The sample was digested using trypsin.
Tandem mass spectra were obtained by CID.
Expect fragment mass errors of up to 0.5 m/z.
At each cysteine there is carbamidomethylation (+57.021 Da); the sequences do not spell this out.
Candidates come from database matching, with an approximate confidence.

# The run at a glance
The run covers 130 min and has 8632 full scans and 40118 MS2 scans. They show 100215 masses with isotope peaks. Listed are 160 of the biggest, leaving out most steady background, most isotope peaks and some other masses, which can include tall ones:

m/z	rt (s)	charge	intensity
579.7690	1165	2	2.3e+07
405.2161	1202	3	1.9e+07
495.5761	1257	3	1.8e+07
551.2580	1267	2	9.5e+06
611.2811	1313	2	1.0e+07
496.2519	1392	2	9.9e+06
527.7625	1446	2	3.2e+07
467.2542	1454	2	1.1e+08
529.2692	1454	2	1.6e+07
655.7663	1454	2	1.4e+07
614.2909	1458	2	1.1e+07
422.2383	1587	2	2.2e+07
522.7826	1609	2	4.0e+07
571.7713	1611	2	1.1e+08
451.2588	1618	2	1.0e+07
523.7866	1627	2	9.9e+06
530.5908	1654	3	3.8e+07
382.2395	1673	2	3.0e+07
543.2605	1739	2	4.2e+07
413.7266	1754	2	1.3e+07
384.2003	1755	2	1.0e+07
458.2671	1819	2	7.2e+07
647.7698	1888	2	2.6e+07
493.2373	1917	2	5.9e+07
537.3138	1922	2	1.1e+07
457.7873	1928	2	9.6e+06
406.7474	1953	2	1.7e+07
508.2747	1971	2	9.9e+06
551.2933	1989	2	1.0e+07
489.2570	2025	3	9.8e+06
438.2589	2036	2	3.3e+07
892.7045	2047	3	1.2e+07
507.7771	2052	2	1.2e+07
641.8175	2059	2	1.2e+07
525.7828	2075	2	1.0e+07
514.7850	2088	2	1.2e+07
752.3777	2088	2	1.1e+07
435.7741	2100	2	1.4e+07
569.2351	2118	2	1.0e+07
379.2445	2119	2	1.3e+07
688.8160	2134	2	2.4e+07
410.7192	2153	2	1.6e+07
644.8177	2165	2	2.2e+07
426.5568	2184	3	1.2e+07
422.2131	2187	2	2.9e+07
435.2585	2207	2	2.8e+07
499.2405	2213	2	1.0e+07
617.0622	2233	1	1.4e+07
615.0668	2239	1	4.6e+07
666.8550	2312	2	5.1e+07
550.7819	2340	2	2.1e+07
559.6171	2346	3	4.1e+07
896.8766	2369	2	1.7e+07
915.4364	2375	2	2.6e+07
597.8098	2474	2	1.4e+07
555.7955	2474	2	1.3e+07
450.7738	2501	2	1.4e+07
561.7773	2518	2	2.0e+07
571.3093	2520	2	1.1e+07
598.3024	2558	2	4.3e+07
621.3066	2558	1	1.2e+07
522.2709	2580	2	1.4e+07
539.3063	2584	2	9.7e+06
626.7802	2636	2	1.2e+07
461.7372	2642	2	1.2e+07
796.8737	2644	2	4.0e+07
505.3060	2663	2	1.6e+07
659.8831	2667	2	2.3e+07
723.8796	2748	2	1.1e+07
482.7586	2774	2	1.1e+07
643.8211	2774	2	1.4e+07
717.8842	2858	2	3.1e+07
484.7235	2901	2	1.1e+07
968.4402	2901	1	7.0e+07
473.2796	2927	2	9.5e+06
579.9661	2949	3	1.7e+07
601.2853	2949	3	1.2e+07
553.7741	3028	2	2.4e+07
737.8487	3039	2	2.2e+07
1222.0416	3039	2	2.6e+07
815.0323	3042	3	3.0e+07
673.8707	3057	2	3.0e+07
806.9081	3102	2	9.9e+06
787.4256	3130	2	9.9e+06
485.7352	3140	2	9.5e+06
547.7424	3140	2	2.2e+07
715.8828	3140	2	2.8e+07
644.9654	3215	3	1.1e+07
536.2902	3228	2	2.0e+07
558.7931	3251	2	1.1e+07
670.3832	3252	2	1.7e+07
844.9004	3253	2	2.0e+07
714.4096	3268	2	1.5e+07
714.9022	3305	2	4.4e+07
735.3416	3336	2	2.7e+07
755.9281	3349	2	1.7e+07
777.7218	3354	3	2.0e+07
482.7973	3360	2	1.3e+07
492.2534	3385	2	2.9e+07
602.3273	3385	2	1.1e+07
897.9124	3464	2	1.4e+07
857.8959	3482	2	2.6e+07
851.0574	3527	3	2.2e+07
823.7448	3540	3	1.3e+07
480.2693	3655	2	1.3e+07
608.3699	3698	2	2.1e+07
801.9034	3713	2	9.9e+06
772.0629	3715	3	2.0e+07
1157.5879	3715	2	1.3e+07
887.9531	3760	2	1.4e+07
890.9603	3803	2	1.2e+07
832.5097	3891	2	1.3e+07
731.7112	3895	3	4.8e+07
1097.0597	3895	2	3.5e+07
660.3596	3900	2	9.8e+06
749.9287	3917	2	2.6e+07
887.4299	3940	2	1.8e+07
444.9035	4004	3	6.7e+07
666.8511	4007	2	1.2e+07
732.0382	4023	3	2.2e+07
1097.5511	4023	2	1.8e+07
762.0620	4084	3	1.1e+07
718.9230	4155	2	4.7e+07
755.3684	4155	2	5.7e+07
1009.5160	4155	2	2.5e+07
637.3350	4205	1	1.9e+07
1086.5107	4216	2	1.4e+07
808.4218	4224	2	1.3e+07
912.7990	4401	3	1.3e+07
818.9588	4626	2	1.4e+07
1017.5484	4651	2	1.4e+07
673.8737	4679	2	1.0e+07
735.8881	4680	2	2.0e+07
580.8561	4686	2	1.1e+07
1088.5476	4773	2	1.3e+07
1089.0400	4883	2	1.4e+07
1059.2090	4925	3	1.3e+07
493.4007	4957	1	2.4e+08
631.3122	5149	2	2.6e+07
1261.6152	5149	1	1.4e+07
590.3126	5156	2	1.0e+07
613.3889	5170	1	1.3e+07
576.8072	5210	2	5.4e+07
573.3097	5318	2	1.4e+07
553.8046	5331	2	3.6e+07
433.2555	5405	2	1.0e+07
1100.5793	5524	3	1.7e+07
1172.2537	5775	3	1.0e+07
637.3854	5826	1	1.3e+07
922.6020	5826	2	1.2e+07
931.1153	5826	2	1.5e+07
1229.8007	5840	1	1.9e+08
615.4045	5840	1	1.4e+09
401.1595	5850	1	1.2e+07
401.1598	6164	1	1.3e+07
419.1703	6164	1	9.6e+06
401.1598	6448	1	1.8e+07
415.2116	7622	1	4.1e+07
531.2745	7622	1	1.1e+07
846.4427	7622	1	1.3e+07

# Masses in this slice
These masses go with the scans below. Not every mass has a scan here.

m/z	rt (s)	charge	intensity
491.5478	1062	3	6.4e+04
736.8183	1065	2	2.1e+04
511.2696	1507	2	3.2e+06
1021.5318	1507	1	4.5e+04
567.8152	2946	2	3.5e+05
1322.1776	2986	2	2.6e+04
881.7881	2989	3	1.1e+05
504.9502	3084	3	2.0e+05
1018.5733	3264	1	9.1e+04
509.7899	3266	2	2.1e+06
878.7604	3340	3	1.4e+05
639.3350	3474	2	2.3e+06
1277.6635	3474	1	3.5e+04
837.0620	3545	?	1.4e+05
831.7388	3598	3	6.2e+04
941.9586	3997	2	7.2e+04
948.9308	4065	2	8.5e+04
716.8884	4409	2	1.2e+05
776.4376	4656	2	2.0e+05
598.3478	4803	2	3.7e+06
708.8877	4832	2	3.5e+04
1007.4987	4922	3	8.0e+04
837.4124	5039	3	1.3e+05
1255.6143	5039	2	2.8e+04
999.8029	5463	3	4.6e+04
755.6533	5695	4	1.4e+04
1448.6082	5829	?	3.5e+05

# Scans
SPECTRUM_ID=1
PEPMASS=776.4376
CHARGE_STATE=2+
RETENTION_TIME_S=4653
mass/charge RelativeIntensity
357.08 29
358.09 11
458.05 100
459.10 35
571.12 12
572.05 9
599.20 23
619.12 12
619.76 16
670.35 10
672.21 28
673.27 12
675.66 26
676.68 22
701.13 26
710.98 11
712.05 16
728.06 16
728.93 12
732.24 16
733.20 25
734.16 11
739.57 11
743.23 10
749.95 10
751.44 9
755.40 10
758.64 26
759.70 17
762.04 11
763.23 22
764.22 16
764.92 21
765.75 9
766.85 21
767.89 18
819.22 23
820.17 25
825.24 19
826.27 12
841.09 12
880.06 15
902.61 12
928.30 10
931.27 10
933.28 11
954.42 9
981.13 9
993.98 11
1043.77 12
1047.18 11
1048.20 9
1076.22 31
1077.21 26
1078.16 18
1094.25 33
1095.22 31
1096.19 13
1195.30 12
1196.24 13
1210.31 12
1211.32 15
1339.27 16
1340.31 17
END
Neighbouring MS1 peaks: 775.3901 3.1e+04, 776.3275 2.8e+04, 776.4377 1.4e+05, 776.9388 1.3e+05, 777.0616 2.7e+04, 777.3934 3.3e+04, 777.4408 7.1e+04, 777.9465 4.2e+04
Proposed peptide: VLEYDIFTITPIK, probability 99%
Peak labels: y4 (458.05), y4 M+1 (459.10), b9 (1094.25), y3 (357.08), y6 (672.21), b6 (733.20), y7 (819.22), y6 M+1 (673.27), y5 (571.12), b6 M+1 (734.16), y11(2+) (670.35)

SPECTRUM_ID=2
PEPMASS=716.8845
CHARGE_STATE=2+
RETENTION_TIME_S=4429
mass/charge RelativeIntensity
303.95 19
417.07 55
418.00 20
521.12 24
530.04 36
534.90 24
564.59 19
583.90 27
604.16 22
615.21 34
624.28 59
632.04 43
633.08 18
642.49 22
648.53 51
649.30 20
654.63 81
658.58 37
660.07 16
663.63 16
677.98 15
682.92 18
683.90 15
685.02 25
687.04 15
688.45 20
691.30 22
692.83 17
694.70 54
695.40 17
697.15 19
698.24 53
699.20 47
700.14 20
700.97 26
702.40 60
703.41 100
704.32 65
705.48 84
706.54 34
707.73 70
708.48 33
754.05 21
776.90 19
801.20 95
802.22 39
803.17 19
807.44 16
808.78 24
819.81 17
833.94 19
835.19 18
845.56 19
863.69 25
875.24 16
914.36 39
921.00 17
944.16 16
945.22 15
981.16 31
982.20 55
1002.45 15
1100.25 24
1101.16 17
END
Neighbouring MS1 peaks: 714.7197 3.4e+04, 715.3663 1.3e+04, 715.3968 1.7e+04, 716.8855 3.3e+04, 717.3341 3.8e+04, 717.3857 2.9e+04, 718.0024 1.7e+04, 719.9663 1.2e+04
Proposed peptide: ANM[+15.9949]WLGTLLLER, probability 50% or ANM[+15.9949]WLGTLLIER, probability 50%
The I/L forms fit the peaks equally well.
Peak labels under the best match: y7 (801.20), p-18(2+) (707.73), y10(2+) (624.28), y3 (417.07), b5 (632.04), y7 M+1 (802.22), y8 (914.36), y4 (530.04), a5 (604.16), y3 M+1 (418.00), y2 (303.95), b5 M+1 (633.08), a8 (875.24)

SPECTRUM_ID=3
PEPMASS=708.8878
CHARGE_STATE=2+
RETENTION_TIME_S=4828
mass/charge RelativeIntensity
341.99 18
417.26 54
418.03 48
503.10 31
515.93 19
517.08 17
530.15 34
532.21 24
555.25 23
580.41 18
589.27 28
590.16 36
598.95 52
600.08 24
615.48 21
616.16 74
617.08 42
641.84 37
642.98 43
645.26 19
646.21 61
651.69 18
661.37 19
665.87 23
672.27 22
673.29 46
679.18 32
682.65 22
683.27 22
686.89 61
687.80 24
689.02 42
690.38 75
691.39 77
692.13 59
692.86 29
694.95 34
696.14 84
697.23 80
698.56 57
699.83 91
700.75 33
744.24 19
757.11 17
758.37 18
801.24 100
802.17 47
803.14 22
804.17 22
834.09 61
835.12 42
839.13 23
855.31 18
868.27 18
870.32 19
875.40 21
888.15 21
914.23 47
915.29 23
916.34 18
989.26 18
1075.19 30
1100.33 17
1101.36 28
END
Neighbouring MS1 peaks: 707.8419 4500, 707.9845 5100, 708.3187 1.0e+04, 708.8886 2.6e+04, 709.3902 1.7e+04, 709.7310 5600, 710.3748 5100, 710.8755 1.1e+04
Proposed peptide: ANMWLGTLLLER, probability 50% or ANMWLGTLLIER, probability 50%
The I/L forms fit the peaks equally well.
Peak labels under the best match: y7 (801.24), p-18(2+) (699.83), b5 (616.16), y3 (417.26), y8 (914.23), y7 M+1 (802.17), b6 or y11(2+) (673.29), y4 (530.15), b4 (503.10), y8 M+1 (915.29), y6 (744.24), b8-17 (870.32), b7-17 (757.11), y9 (1100.33)

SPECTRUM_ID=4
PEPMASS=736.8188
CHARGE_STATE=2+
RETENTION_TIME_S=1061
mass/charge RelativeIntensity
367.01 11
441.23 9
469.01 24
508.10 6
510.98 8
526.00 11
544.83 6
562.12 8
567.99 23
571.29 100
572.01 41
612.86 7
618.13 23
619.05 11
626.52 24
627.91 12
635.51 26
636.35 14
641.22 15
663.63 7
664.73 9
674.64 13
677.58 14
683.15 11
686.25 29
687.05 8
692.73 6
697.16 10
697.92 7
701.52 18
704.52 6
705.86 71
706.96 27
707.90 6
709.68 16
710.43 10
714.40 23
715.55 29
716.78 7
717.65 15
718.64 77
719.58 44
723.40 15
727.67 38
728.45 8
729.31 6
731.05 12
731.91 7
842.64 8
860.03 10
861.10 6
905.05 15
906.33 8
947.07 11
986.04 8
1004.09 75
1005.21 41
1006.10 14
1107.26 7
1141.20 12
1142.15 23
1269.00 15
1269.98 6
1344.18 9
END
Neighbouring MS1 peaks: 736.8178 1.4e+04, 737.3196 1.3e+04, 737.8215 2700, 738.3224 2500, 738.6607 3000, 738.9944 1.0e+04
Proposed peptide: TTEHGSEYGSGYGK, probability 99%
Peak labels: y11(2+) (571.29), y10 (1004.09), y10 M+1 (1005.21), p-18(2+) (727.67), y13(2+) (686.25), y12(2+) or b12(2+) (635.51), b4 (469.01), y6 (567.99), b8 (905.05), y11 (1141.20), y7 (731.05), b5 (526.00), y3 (367.01), y9 (947.07), y8 (860.03), y5 (510.98), y7 M+1 (731.91), b13(2+) (663.63), b6 (612.86), b5-18 (508.10), y8 M+1 (861.10)

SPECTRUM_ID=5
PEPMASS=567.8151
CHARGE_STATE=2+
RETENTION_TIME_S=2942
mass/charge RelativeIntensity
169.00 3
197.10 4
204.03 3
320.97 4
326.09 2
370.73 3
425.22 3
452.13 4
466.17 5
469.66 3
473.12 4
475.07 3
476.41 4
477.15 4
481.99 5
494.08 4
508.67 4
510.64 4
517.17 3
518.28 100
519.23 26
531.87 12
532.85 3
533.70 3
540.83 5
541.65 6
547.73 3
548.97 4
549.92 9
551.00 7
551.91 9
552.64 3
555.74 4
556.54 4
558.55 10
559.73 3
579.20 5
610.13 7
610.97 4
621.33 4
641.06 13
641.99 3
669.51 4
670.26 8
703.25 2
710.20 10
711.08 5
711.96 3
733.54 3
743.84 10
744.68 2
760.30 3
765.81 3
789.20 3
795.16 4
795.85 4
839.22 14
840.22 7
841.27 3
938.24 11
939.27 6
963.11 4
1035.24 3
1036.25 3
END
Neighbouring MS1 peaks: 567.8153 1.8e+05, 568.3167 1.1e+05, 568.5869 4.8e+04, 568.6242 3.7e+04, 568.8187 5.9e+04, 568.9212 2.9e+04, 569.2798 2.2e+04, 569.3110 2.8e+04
Proposed peptide: VPVEMIYVGK, probability 99%
Peak labels: y9(2+) (518.28), y7 (839.22), y8 (938.24), y6 (710.20), p-18(2+) (558.55), y7 M+1 (840.22), y8 M+1 (939.27), y5 (579.20), y6 M+1 (711.08), y4 (466.17), b2 (197.10), a2 (169.00), y2 (204.03), b4 (425.22)

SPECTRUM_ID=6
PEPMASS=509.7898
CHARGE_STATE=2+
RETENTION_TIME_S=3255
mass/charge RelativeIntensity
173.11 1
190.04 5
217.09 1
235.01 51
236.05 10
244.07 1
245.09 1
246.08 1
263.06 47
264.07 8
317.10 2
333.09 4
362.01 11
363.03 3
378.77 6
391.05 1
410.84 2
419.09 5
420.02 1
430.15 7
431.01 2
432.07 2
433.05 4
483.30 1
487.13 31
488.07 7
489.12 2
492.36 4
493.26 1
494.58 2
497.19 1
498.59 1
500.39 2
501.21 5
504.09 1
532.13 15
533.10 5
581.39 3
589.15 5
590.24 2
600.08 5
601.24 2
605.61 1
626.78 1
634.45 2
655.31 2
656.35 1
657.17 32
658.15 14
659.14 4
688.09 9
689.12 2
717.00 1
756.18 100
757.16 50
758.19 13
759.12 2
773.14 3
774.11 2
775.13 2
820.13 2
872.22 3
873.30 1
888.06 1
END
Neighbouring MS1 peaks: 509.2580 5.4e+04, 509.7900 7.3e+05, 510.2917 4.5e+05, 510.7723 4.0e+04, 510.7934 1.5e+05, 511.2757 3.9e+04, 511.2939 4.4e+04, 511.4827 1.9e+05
Proposed peptide: YVVGIGPWK, probability 99%
Peak labels: y7 (756.18), a2 (235.01), y7 M+1 (757.16), b2 (263.06), y6 (657.17), y4 (487.13), b5 (532.13), y6 M+1 (658.15), b3 (362.01), y4 M+1 (488.07), y3 (430.15), y7(2+) (378.77), b4 (419.09), b6 (589.15), b5 M+1 (533.10), y2 (333.09), b8 (872.22), b3 M+1 (363.03), y3 M+1 (431.01), b6 M+1 (590.24), b8 M+1 (873.30), b4 M+1 (420.02)

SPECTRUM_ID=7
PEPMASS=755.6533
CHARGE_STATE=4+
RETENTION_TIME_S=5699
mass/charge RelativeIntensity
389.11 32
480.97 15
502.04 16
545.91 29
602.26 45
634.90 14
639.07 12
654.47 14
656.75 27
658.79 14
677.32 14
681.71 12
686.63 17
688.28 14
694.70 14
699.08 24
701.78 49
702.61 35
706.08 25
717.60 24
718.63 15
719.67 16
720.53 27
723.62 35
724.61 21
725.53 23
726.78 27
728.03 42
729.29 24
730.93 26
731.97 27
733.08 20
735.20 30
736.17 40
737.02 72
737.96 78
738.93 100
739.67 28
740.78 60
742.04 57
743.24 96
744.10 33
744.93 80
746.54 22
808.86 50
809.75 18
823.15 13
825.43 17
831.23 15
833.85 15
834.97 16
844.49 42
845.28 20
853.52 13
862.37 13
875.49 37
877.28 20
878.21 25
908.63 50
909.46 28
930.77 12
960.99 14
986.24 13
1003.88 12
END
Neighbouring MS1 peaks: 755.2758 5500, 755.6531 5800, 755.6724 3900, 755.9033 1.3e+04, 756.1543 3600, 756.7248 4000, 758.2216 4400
Proposed peptide: LM[+15.9949]EPVYLVEIQAPEQALGGIYSVLNQK with an M+1 precursor, probability 90%
Peak labels: y17(2+) (908.63), y15(2+) (808.86), y16(2+) (844.49), y3 (389.11), y6 (688.28), b7 (862.37)

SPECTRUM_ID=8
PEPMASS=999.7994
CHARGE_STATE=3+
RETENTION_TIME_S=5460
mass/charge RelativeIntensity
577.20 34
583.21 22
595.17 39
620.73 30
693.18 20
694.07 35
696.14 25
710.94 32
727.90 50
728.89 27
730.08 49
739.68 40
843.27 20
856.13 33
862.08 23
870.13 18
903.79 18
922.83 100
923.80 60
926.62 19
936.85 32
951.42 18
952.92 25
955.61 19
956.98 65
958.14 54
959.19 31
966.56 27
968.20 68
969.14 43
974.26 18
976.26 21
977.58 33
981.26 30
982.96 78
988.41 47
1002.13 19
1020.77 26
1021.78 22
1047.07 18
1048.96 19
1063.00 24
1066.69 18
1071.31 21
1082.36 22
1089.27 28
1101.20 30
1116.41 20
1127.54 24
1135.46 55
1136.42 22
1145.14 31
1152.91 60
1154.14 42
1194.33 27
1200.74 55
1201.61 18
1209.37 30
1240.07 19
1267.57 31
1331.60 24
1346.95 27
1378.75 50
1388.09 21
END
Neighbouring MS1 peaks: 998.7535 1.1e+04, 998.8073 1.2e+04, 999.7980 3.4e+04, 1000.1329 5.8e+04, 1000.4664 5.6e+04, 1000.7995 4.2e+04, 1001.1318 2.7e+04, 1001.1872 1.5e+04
Proposed peptide: VSNSPLISAVMTELEADSPVTQCDYDR, probability 90%
Peak labels: b18(2+) (922.83), b10 (968.20), y7 (956.98), b22(2+) (1135.46), y21(2+) (1200.74), y5 (727.90), b10 M+1 (969.14), y6 (856.13), b7 or y5-17 (710.94), y10(2+) (620.73), y5 M+1 (728.89), b20(2+) (1020.77), b21(2+) or a11 (1071.31), b7-18 (693.18), y10 (1240.07), b17-18(2+) (870.13)

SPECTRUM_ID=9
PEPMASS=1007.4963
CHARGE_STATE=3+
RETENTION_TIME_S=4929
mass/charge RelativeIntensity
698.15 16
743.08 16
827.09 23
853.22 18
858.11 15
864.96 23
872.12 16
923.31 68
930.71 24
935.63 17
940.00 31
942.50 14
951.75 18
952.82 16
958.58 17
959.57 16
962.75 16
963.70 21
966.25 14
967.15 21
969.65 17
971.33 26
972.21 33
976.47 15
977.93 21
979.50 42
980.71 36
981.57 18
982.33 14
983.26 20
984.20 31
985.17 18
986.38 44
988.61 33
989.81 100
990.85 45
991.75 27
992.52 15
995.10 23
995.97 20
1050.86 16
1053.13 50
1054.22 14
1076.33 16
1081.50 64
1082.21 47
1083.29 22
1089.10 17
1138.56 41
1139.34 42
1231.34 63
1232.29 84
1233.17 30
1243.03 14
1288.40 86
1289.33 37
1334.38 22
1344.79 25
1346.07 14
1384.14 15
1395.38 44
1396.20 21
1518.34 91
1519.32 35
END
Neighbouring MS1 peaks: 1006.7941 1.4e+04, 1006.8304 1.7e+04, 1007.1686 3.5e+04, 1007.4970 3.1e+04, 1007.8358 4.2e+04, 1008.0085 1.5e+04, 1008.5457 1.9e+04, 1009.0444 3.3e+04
Proposed peptide: TQTIIWNGPM[+15.9949]GVFEFDKFAMGTEAIAK with an M+2 precursor, probability 55% or TQTIIWN[+0.9840]GPM[+15.9949]GVFEFDKFAMGTEAIAK with an M+1 precursor, probability 20% or TQTIIWNGPMGVFEFDKFAM[+15.9949]GTEAIAK with an M+2 precursor, probability 10%
Peak labels under the best match: y23(2+) (1288.40), y20(2+) (1081.50), y22(2+) (1231.34), y19(2+) (1053.13), y25(2+) (1395.38), y21(2+) (1138.56), b24(2+) or y24(2+) (1344.79), y25(3+) or y17(2+) (930.71)

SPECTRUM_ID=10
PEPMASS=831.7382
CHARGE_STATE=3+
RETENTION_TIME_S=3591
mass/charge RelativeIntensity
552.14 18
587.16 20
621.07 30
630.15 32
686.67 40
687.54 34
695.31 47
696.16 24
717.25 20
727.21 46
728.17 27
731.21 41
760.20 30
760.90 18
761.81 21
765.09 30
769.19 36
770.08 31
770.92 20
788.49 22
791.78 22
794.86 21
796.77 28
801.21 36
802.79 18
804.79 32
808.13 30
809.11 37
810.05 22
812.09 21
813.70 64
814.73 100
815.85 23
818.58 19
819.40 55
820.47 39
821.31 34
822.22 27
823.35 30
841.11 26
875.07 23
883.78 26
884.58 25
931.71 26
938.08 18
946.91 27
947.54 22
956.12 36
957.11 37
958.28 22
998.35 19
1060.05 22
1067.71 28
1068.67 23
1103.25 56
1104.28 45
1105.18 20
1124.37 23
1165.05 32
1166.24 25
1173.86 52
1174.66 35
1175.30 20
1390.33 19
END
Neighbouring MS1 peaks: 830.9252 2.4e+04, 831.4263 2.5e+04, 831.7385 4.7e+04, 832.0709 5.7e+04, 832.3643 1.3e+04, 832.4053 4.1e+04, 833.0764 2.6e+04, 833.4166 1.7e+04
Proposed peptide: VTQKPQSEEMTMFDNPAAELVK, probability 90%
Peak labels: y10 (1103.25), b21(2+) (1173.86), y7 (727.21), y10 M+1 (1104.28), b7 or b13(2+) (769.19), y6 (630.15), y20(3+) (765.09), b11-18(2+) (621.07), b19(2+) (1067.71), y7 M+1 (728.17), b15(2+) (883.78), b20(2+) (1124.37), b12 (1390.33), y10(2+) (552.14)

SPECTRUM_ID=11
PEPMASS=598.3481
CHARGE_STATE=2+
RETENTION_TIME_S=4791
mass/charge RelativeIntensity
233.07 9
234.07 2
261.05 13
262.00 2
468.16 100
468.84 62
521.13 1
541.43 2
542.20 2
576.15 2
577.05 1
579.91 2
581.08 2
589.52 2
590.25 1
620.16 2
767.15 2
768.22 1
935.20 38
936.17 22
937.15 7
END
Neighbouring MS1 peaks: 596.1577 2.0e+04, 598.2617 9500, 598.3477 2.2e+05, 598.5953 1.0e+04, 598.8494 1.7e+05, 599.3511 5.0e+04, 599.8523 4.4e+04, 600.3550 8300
Proposed peptide: IFPAFVNFLK, probability 99%
Peak labels: y8(2+) (468.16), y8 (935.20), b2 (261.05), a2 (233.07), b5 (576.15), y4 (521.13)

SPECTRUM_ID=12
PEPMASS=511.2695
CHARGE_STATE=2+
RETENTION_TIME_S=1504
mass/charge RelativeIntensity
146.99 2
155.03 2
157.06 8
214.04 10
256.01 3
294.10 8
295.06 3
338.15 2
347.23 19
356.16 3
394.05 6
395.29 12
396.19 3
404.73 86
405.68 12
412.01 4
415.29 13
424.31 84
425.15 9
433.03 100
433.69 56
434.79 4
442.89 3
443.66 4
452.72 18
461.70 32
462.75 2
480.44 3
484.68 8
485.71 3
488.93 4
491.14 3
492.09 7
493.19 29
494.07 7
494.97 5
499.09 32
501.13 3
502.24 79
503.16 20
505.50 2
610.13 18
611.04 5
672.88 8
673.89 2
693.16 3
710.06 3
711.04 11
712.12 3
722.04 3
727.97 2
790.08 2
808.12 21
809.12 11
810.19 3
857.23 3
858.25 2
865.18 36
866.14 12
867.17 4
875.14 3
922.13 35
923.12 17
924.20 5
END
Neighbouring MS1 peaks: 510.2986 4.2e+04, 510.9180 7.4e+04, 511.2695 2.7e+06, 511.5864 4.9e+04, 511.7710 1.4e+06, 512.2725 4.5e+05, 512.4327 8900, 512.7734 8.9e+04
Proposed peptide: VGGPTTNTFK, probability 99%
Peak labels: y8(2+) (433.03), y7(2+) (404.73), p-18(2+) (502.24), y8 (865.18), y9 (922.13), y9(2+) (461.70), y7 (808.12), y6-18(2+) (347.23), y9-18(2+) (452.72), y5 (610.13), y9 M+1 (923.12), y8 M+1 (866.14), y6 or b8-17 (711.04), y7 M+1 (809.12), b3 (214.04), y2 (294.10), b2 (157.06), y4-17 (492.09), b5-18 (394.05), y5 M+1 (611.04), b5 (412.01), y4-18 (491.14), b9 (875.14), b9-18 (857.23), b8-18 (710.06), y6-18 (693.16), y6(2+) (356.16), y1 (146.99)

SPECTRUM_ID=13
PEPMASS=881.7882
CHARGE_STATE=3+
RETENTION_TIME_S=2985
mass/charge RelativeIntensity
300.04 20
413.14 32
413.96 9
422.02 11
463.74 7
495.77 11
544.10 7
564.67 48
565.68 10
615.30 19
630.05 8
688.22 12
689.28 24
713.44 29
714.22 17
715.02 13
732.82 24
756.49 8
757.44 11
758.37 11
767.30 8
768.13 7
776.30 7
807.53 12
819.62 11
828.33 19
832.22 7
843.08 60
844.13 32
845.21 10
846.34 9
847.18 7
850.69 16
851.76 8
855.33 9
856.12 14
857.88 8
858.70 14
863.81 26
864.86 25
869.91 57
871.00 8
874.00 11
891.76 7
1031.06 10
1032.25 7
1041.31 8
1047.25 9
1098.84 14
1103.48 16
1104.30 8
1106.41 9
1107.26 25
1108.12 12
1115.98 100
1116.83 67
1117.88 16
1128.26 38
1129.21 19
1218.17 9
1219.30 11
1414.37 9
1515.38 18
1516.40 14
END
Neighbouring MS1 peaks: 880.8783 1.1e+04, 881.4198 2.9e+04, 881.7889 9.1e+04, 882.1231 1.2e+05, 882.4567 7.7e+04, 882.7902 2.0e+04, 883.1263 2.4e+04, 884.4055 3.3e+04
Proposed peptide: SVLIPSTGSTSTSPVTPSTPTTPNSAR, probability 90%
Peak labels: y23(2+) (1115.98), y8 (843.08), y11(2+) (564.67), y11 (1128.26), b4 (413.14), y8 M+1 (844.13), y14(2+) (713.44), b3 (300.04), y12(2+) (615.30), y11 M+1 (1129.21), b16 (1515.38), y17(2+) or b18(2+) (850.69), b23(2+) (1098.84), b16 M+1 (1516.40), y16(2+) (807.53), b16(2+) (758.37), y10 (1031.06), b13 (1218.17), b15 (1414.37), b4 M+1 (413.96), b22-18(2+) (1041.31), y15(2+) (756.49), y5 (544.10), b19-18(2+) (891.76), y10 M+1 (1032.25)

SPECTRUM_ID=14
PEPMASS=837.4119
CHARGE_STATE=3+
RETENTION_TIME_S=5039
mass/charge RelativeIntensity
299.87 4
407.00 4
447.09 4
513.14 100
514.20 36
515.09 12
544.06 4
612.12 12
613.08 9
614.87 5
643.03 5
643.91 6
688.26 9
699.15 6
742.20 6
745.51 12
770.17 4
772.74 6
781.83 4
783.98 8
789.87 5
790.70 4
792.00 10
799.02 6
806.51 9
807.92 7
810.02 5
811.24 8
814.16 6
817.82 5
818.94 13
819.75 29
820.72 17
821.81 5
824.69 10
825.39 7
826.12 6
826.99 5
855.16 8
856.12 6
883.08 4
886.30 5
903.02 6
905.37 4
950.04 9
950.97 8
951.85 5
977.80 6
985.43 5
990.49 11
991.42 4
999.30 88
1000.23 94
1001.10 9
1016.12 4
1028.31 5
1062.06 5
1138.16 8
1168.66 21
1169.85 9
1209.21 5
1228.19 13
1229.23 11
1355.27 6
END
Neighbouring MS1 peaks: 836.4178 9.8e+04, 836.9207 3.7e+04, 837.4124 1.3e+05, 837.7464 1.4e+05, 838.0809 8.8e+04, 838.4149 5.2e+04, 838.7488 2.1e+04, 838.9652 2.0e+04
Proposed peptide: EEIGEENFFLFGATADQVPQLR, probability 90%
Peak labels: y4 (513.14), b18(2+) (999.30), y4 M+1 (514.20), b15-18(2+) or b15-17(2+) (819.75), b21(2+) (1168.66), y5 (612.12), b18-18(2+) (990.49), b17(2+) (950.04), y7 or y15(2+) (855.16), b13(2+) (742.20), b11 (1355.27), y14(2+) (781.83)

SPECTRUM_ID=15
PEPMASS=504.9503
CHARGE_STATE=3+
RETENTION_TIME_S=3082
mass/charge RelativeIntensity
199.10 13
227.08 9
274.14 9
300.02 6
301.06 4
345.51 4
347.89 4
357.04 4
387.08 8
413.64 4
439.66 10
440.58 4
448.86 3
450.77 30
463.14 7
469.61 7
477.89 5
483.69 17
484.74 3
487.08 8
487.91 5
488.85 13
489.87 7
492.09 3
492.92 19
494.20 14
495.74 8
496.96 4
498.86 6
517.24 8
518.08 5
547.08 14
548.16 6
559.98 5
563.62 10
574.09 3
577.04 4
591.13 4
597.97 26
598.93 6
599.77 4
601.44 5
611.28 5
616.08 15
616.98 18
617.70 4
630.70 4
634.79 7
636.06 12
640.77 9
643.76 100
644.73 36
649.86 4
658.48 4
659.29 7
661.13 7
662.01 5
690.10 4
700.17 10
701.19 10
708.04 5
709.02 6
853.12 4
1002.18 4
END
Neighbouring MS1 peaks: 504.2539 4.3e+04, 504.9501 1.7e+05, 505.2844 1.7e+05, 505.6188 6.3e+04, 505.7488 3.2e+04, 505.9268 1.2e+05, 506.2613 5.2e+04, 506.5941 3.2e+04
Proposed peptide: IIFHPSTGLCIVR, probability 99%
Peak labels: y11(2+) (643.76), b9(2+) (483.69), y4 (547.08), a2 (199.10), y12(2+) or y6-17 (700.17), b10(2+) (563.62), b2 (227.08), y2 (274.14), y3 (387.08), y4 M+1 (548.16)

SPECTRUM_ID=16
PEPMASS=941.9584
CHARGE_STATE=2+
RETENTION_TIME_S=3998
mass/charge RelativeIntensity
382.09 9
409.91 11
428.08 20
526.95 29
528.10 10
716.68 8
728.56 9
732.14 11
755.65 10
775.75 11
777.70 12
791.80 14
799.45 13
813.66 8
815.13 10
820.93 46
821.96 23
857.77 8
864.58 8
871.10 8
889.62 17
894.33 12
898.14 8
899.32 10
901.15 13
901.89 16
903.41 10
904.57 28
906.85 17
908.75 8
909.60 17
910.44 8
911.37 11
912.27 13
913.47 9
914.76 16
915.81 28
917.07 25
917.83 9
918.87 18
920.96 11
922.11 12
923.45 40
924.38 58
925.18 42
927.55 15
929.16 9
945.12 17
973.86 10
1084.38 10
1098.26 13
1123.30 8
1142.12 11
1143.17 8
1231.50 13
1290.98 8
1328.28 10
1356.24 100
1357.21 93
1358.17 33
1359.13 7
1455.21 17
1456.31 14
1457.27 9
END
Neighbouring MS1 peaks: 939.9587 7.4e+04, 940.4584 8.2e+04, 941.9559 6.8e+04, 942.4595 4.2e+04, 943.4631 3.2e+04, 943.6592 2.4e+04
Proposed peptide: none found

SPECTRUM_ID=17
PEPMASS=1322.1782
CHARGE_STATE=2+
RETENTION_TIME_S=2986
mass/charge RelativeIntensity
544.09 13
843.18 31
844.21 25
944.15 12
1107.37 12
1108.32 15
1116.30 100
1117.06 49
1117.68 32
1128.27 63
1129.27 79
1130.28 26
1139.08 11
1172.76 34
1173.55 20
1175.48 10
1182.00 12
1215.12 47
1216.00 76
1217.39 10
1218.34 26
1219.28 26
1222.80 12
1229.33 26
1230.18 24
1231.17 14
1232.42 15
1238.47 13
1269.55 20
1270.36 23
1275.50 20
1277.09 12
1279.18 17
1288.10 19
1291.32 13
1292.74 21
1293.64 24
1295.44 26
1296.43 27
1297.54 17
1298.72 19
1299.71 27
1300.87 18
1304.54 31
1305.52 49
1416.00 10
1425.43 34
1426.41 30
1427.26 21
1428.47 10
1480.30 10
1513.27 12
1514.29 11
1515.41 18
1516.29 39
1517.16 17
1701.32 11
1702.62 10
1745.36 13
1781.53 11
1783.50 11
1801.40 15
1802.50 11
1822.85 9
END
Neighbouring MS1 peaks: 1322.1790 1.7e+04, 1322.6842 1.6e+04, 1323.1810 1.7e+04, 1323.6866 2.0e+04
Same neutral mass as scan 13, at another charge and at about the same time. The peaks in common include scan 13's b13, b16, y5, y8, y11 and y23(2+).
Proposed peptide: SVLIPSTGSTSTSPVTPSTPTTPNSAR, probability 90%
Peak labels: y23(2+) (1116.30), y11 (1128.27), y24(2+) (1172.76), y14 (1425.43), y8 (843.18), y14 M+1 (1426.41), b13 (1218.34), y12 (1229.33), y12 M+1 (1230.18), b16 (1515.41), y5 (544.09), y9 (944.15)

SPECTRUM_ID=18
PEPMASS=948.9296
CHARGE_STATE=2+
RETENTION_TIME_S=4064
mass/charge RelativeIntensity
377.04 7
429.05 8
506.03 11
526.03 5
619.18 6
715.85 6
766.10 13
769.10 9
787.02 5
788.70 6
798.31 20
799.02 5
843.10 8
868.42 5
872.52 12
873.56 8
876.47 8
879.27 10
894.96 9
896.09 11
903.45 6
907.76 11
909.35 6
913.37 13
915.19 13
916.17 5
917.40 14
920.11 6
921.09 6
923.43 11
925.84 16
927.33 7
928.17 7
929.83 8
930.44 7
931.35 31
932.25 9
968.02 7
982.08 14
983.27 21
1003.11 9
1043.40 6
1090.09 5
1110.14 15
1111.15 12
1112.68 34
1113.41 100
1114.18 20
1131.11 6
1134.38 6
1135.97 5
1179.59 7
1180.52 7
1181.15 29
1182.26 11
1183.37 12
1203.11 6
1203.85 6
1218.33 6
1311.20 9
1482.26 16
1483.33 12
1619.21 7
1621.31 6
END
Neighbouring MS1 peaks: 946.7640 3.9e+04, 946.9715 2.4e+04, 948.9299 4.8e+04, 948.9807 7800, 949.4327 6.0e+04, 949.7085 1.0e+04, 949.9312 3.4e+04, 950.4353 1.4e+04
Proposed peptide: not identified

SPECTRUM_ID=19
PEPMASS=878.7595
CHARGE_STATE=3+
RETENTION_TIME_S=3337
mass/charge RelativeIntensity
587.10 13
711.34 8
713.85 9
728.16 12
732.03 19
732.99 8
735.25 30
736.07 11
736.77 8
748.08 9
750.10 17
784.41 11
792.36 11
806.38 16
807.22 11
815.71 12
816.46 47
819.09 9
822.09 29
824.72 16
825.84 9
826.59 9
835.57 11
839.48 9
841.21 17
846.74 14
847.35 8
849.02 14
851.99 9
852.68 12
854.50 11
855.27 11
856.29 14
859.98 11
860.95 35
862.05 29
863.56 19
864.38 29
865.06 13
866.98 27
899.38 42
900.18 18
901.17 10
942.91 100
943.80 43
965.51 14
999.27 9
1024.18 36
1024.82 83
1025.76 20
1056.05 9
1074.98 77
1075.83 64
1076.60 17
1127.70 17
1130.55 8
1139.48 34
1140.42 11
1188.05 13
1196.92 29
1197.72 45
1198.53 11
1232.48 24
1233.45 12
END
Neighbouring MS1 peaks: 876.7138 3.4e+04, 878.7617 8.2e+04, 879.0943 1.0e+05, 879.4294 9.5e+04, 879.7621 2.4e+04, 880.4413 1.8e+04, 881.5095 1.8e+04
Proposed peptide: GLADETYSADGVALVQISGTSSHNNK, probability 90%
Peak labels: y19(2+) (942.91), y20(2+) (1024.82), y21(2+) (1074.98), y18(2+) (899.38), y22(2+) (1139.48), b15(2+) (732.03), y16(2+) (806.38), b17(2+) (852.68), b23(2+) or y22-18(2+) (1130.55)

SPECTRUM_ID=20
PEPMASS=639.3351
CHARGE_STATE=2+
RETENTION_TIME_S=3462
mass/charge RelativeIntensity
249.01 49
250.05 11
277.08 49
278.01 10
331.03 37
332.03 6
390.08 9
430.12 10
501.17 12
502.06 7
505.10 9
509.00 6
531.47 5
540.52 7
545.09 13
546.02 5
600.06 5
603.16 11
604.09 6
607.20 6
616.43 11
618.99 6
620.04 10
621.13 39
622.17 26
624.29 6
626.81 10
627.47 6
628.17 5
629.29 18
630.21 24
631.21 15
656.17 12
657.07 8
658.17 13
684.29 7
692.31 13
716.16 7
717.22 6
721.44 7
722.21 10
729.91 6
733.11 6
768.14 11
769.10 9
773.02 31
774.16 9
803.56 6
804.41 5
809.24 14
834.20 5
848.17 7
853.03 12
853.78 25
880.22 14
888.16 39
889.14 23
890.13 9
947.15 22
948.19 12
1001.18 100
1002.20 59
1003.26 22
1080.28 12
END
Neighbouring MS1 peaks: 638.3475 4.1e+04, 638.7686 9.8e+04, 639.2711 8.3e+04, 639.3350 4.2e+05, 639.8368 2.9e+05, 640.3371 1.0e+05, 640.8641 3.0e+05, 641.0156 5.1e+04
Proposed peptide: YLLDDIDVSPK, probability 99%
Peak labels: y9 (1001.18), y9 M+1 (1002.20), a2 (249.01), b2 (277.08), y8 (888.16), y3 (331.03), y7 (773.02), p-18(2+) (630.21), y8 M+1 (889.14), b8 (947.15), y5 (545.09), y6 (658.17), b8 M+1 (948.19), y9(2+) (501.17), b5 (620.04), y4 (430.12), b4 (505.10), b3 (390.08), y7 M+1 (774.16), b7 (848.17), b6 (733.11), y5 M+1 (546.02)

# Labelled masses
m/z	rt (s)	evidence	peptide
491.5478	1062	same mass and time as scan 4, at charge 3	TTEHGSEYGSGYGK
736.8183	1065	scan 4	TTEHGSEYGSGYGK
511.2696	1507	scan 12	VGGPTTNTFK
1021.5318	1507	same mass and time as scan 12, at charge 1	VGGPTTNTFK
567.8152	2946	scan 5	VPVEMIYVGK
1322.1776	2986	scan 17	SVLIPSTGSTSTSPVTPSTPTTPNSAR
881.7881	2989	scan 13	SVLIPSTGSTSTSPVTPSTPTTPNSAR
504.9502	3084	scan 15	IIFHPSTGLCIVR
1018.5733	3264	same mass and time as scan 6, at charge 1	YVVGIGPWK
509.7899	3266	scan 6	YVVGIGPWK
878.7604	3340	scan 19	GLADETYSADGVALVQISGTSSHNNK
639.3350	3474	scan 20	YLLDDIDVSPK
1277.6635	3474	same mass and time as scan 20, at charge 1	YLLDDIDVSPK
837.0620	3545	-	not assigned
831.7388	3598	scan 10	VTQKPQSEEMTMFDNPAAELVK
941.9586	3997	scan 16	not assigned
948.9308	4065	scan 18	not assigned
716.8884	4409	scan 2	ANM[+15.9949]WLGTLLLER (I or L uncertain)
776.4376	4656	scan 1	VLEYDIFTITPIK
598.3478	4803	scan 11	IFPAFVNFLK
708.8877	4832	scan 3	ANMWLGTLLLER (I or L uncertain)
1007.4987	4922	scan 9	TQTIIWNGPM[+15.9949]GVFEFDKFAMGTEAIAK with an M+2 precursor (modification uncertain)
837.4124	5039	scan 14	EEIGEENFFLFGATADQVPQLR
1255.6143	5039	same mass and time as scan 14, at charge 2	EEIGEENFFLFGATADQVPQLR
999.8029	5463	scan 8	VSNSPLISAVMTELEADSPVTQCDYDR
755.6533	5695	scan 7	LM[+15.9949]EPVYLVEIQAPEQALGGIYSVLNQK with an M+1 precursor
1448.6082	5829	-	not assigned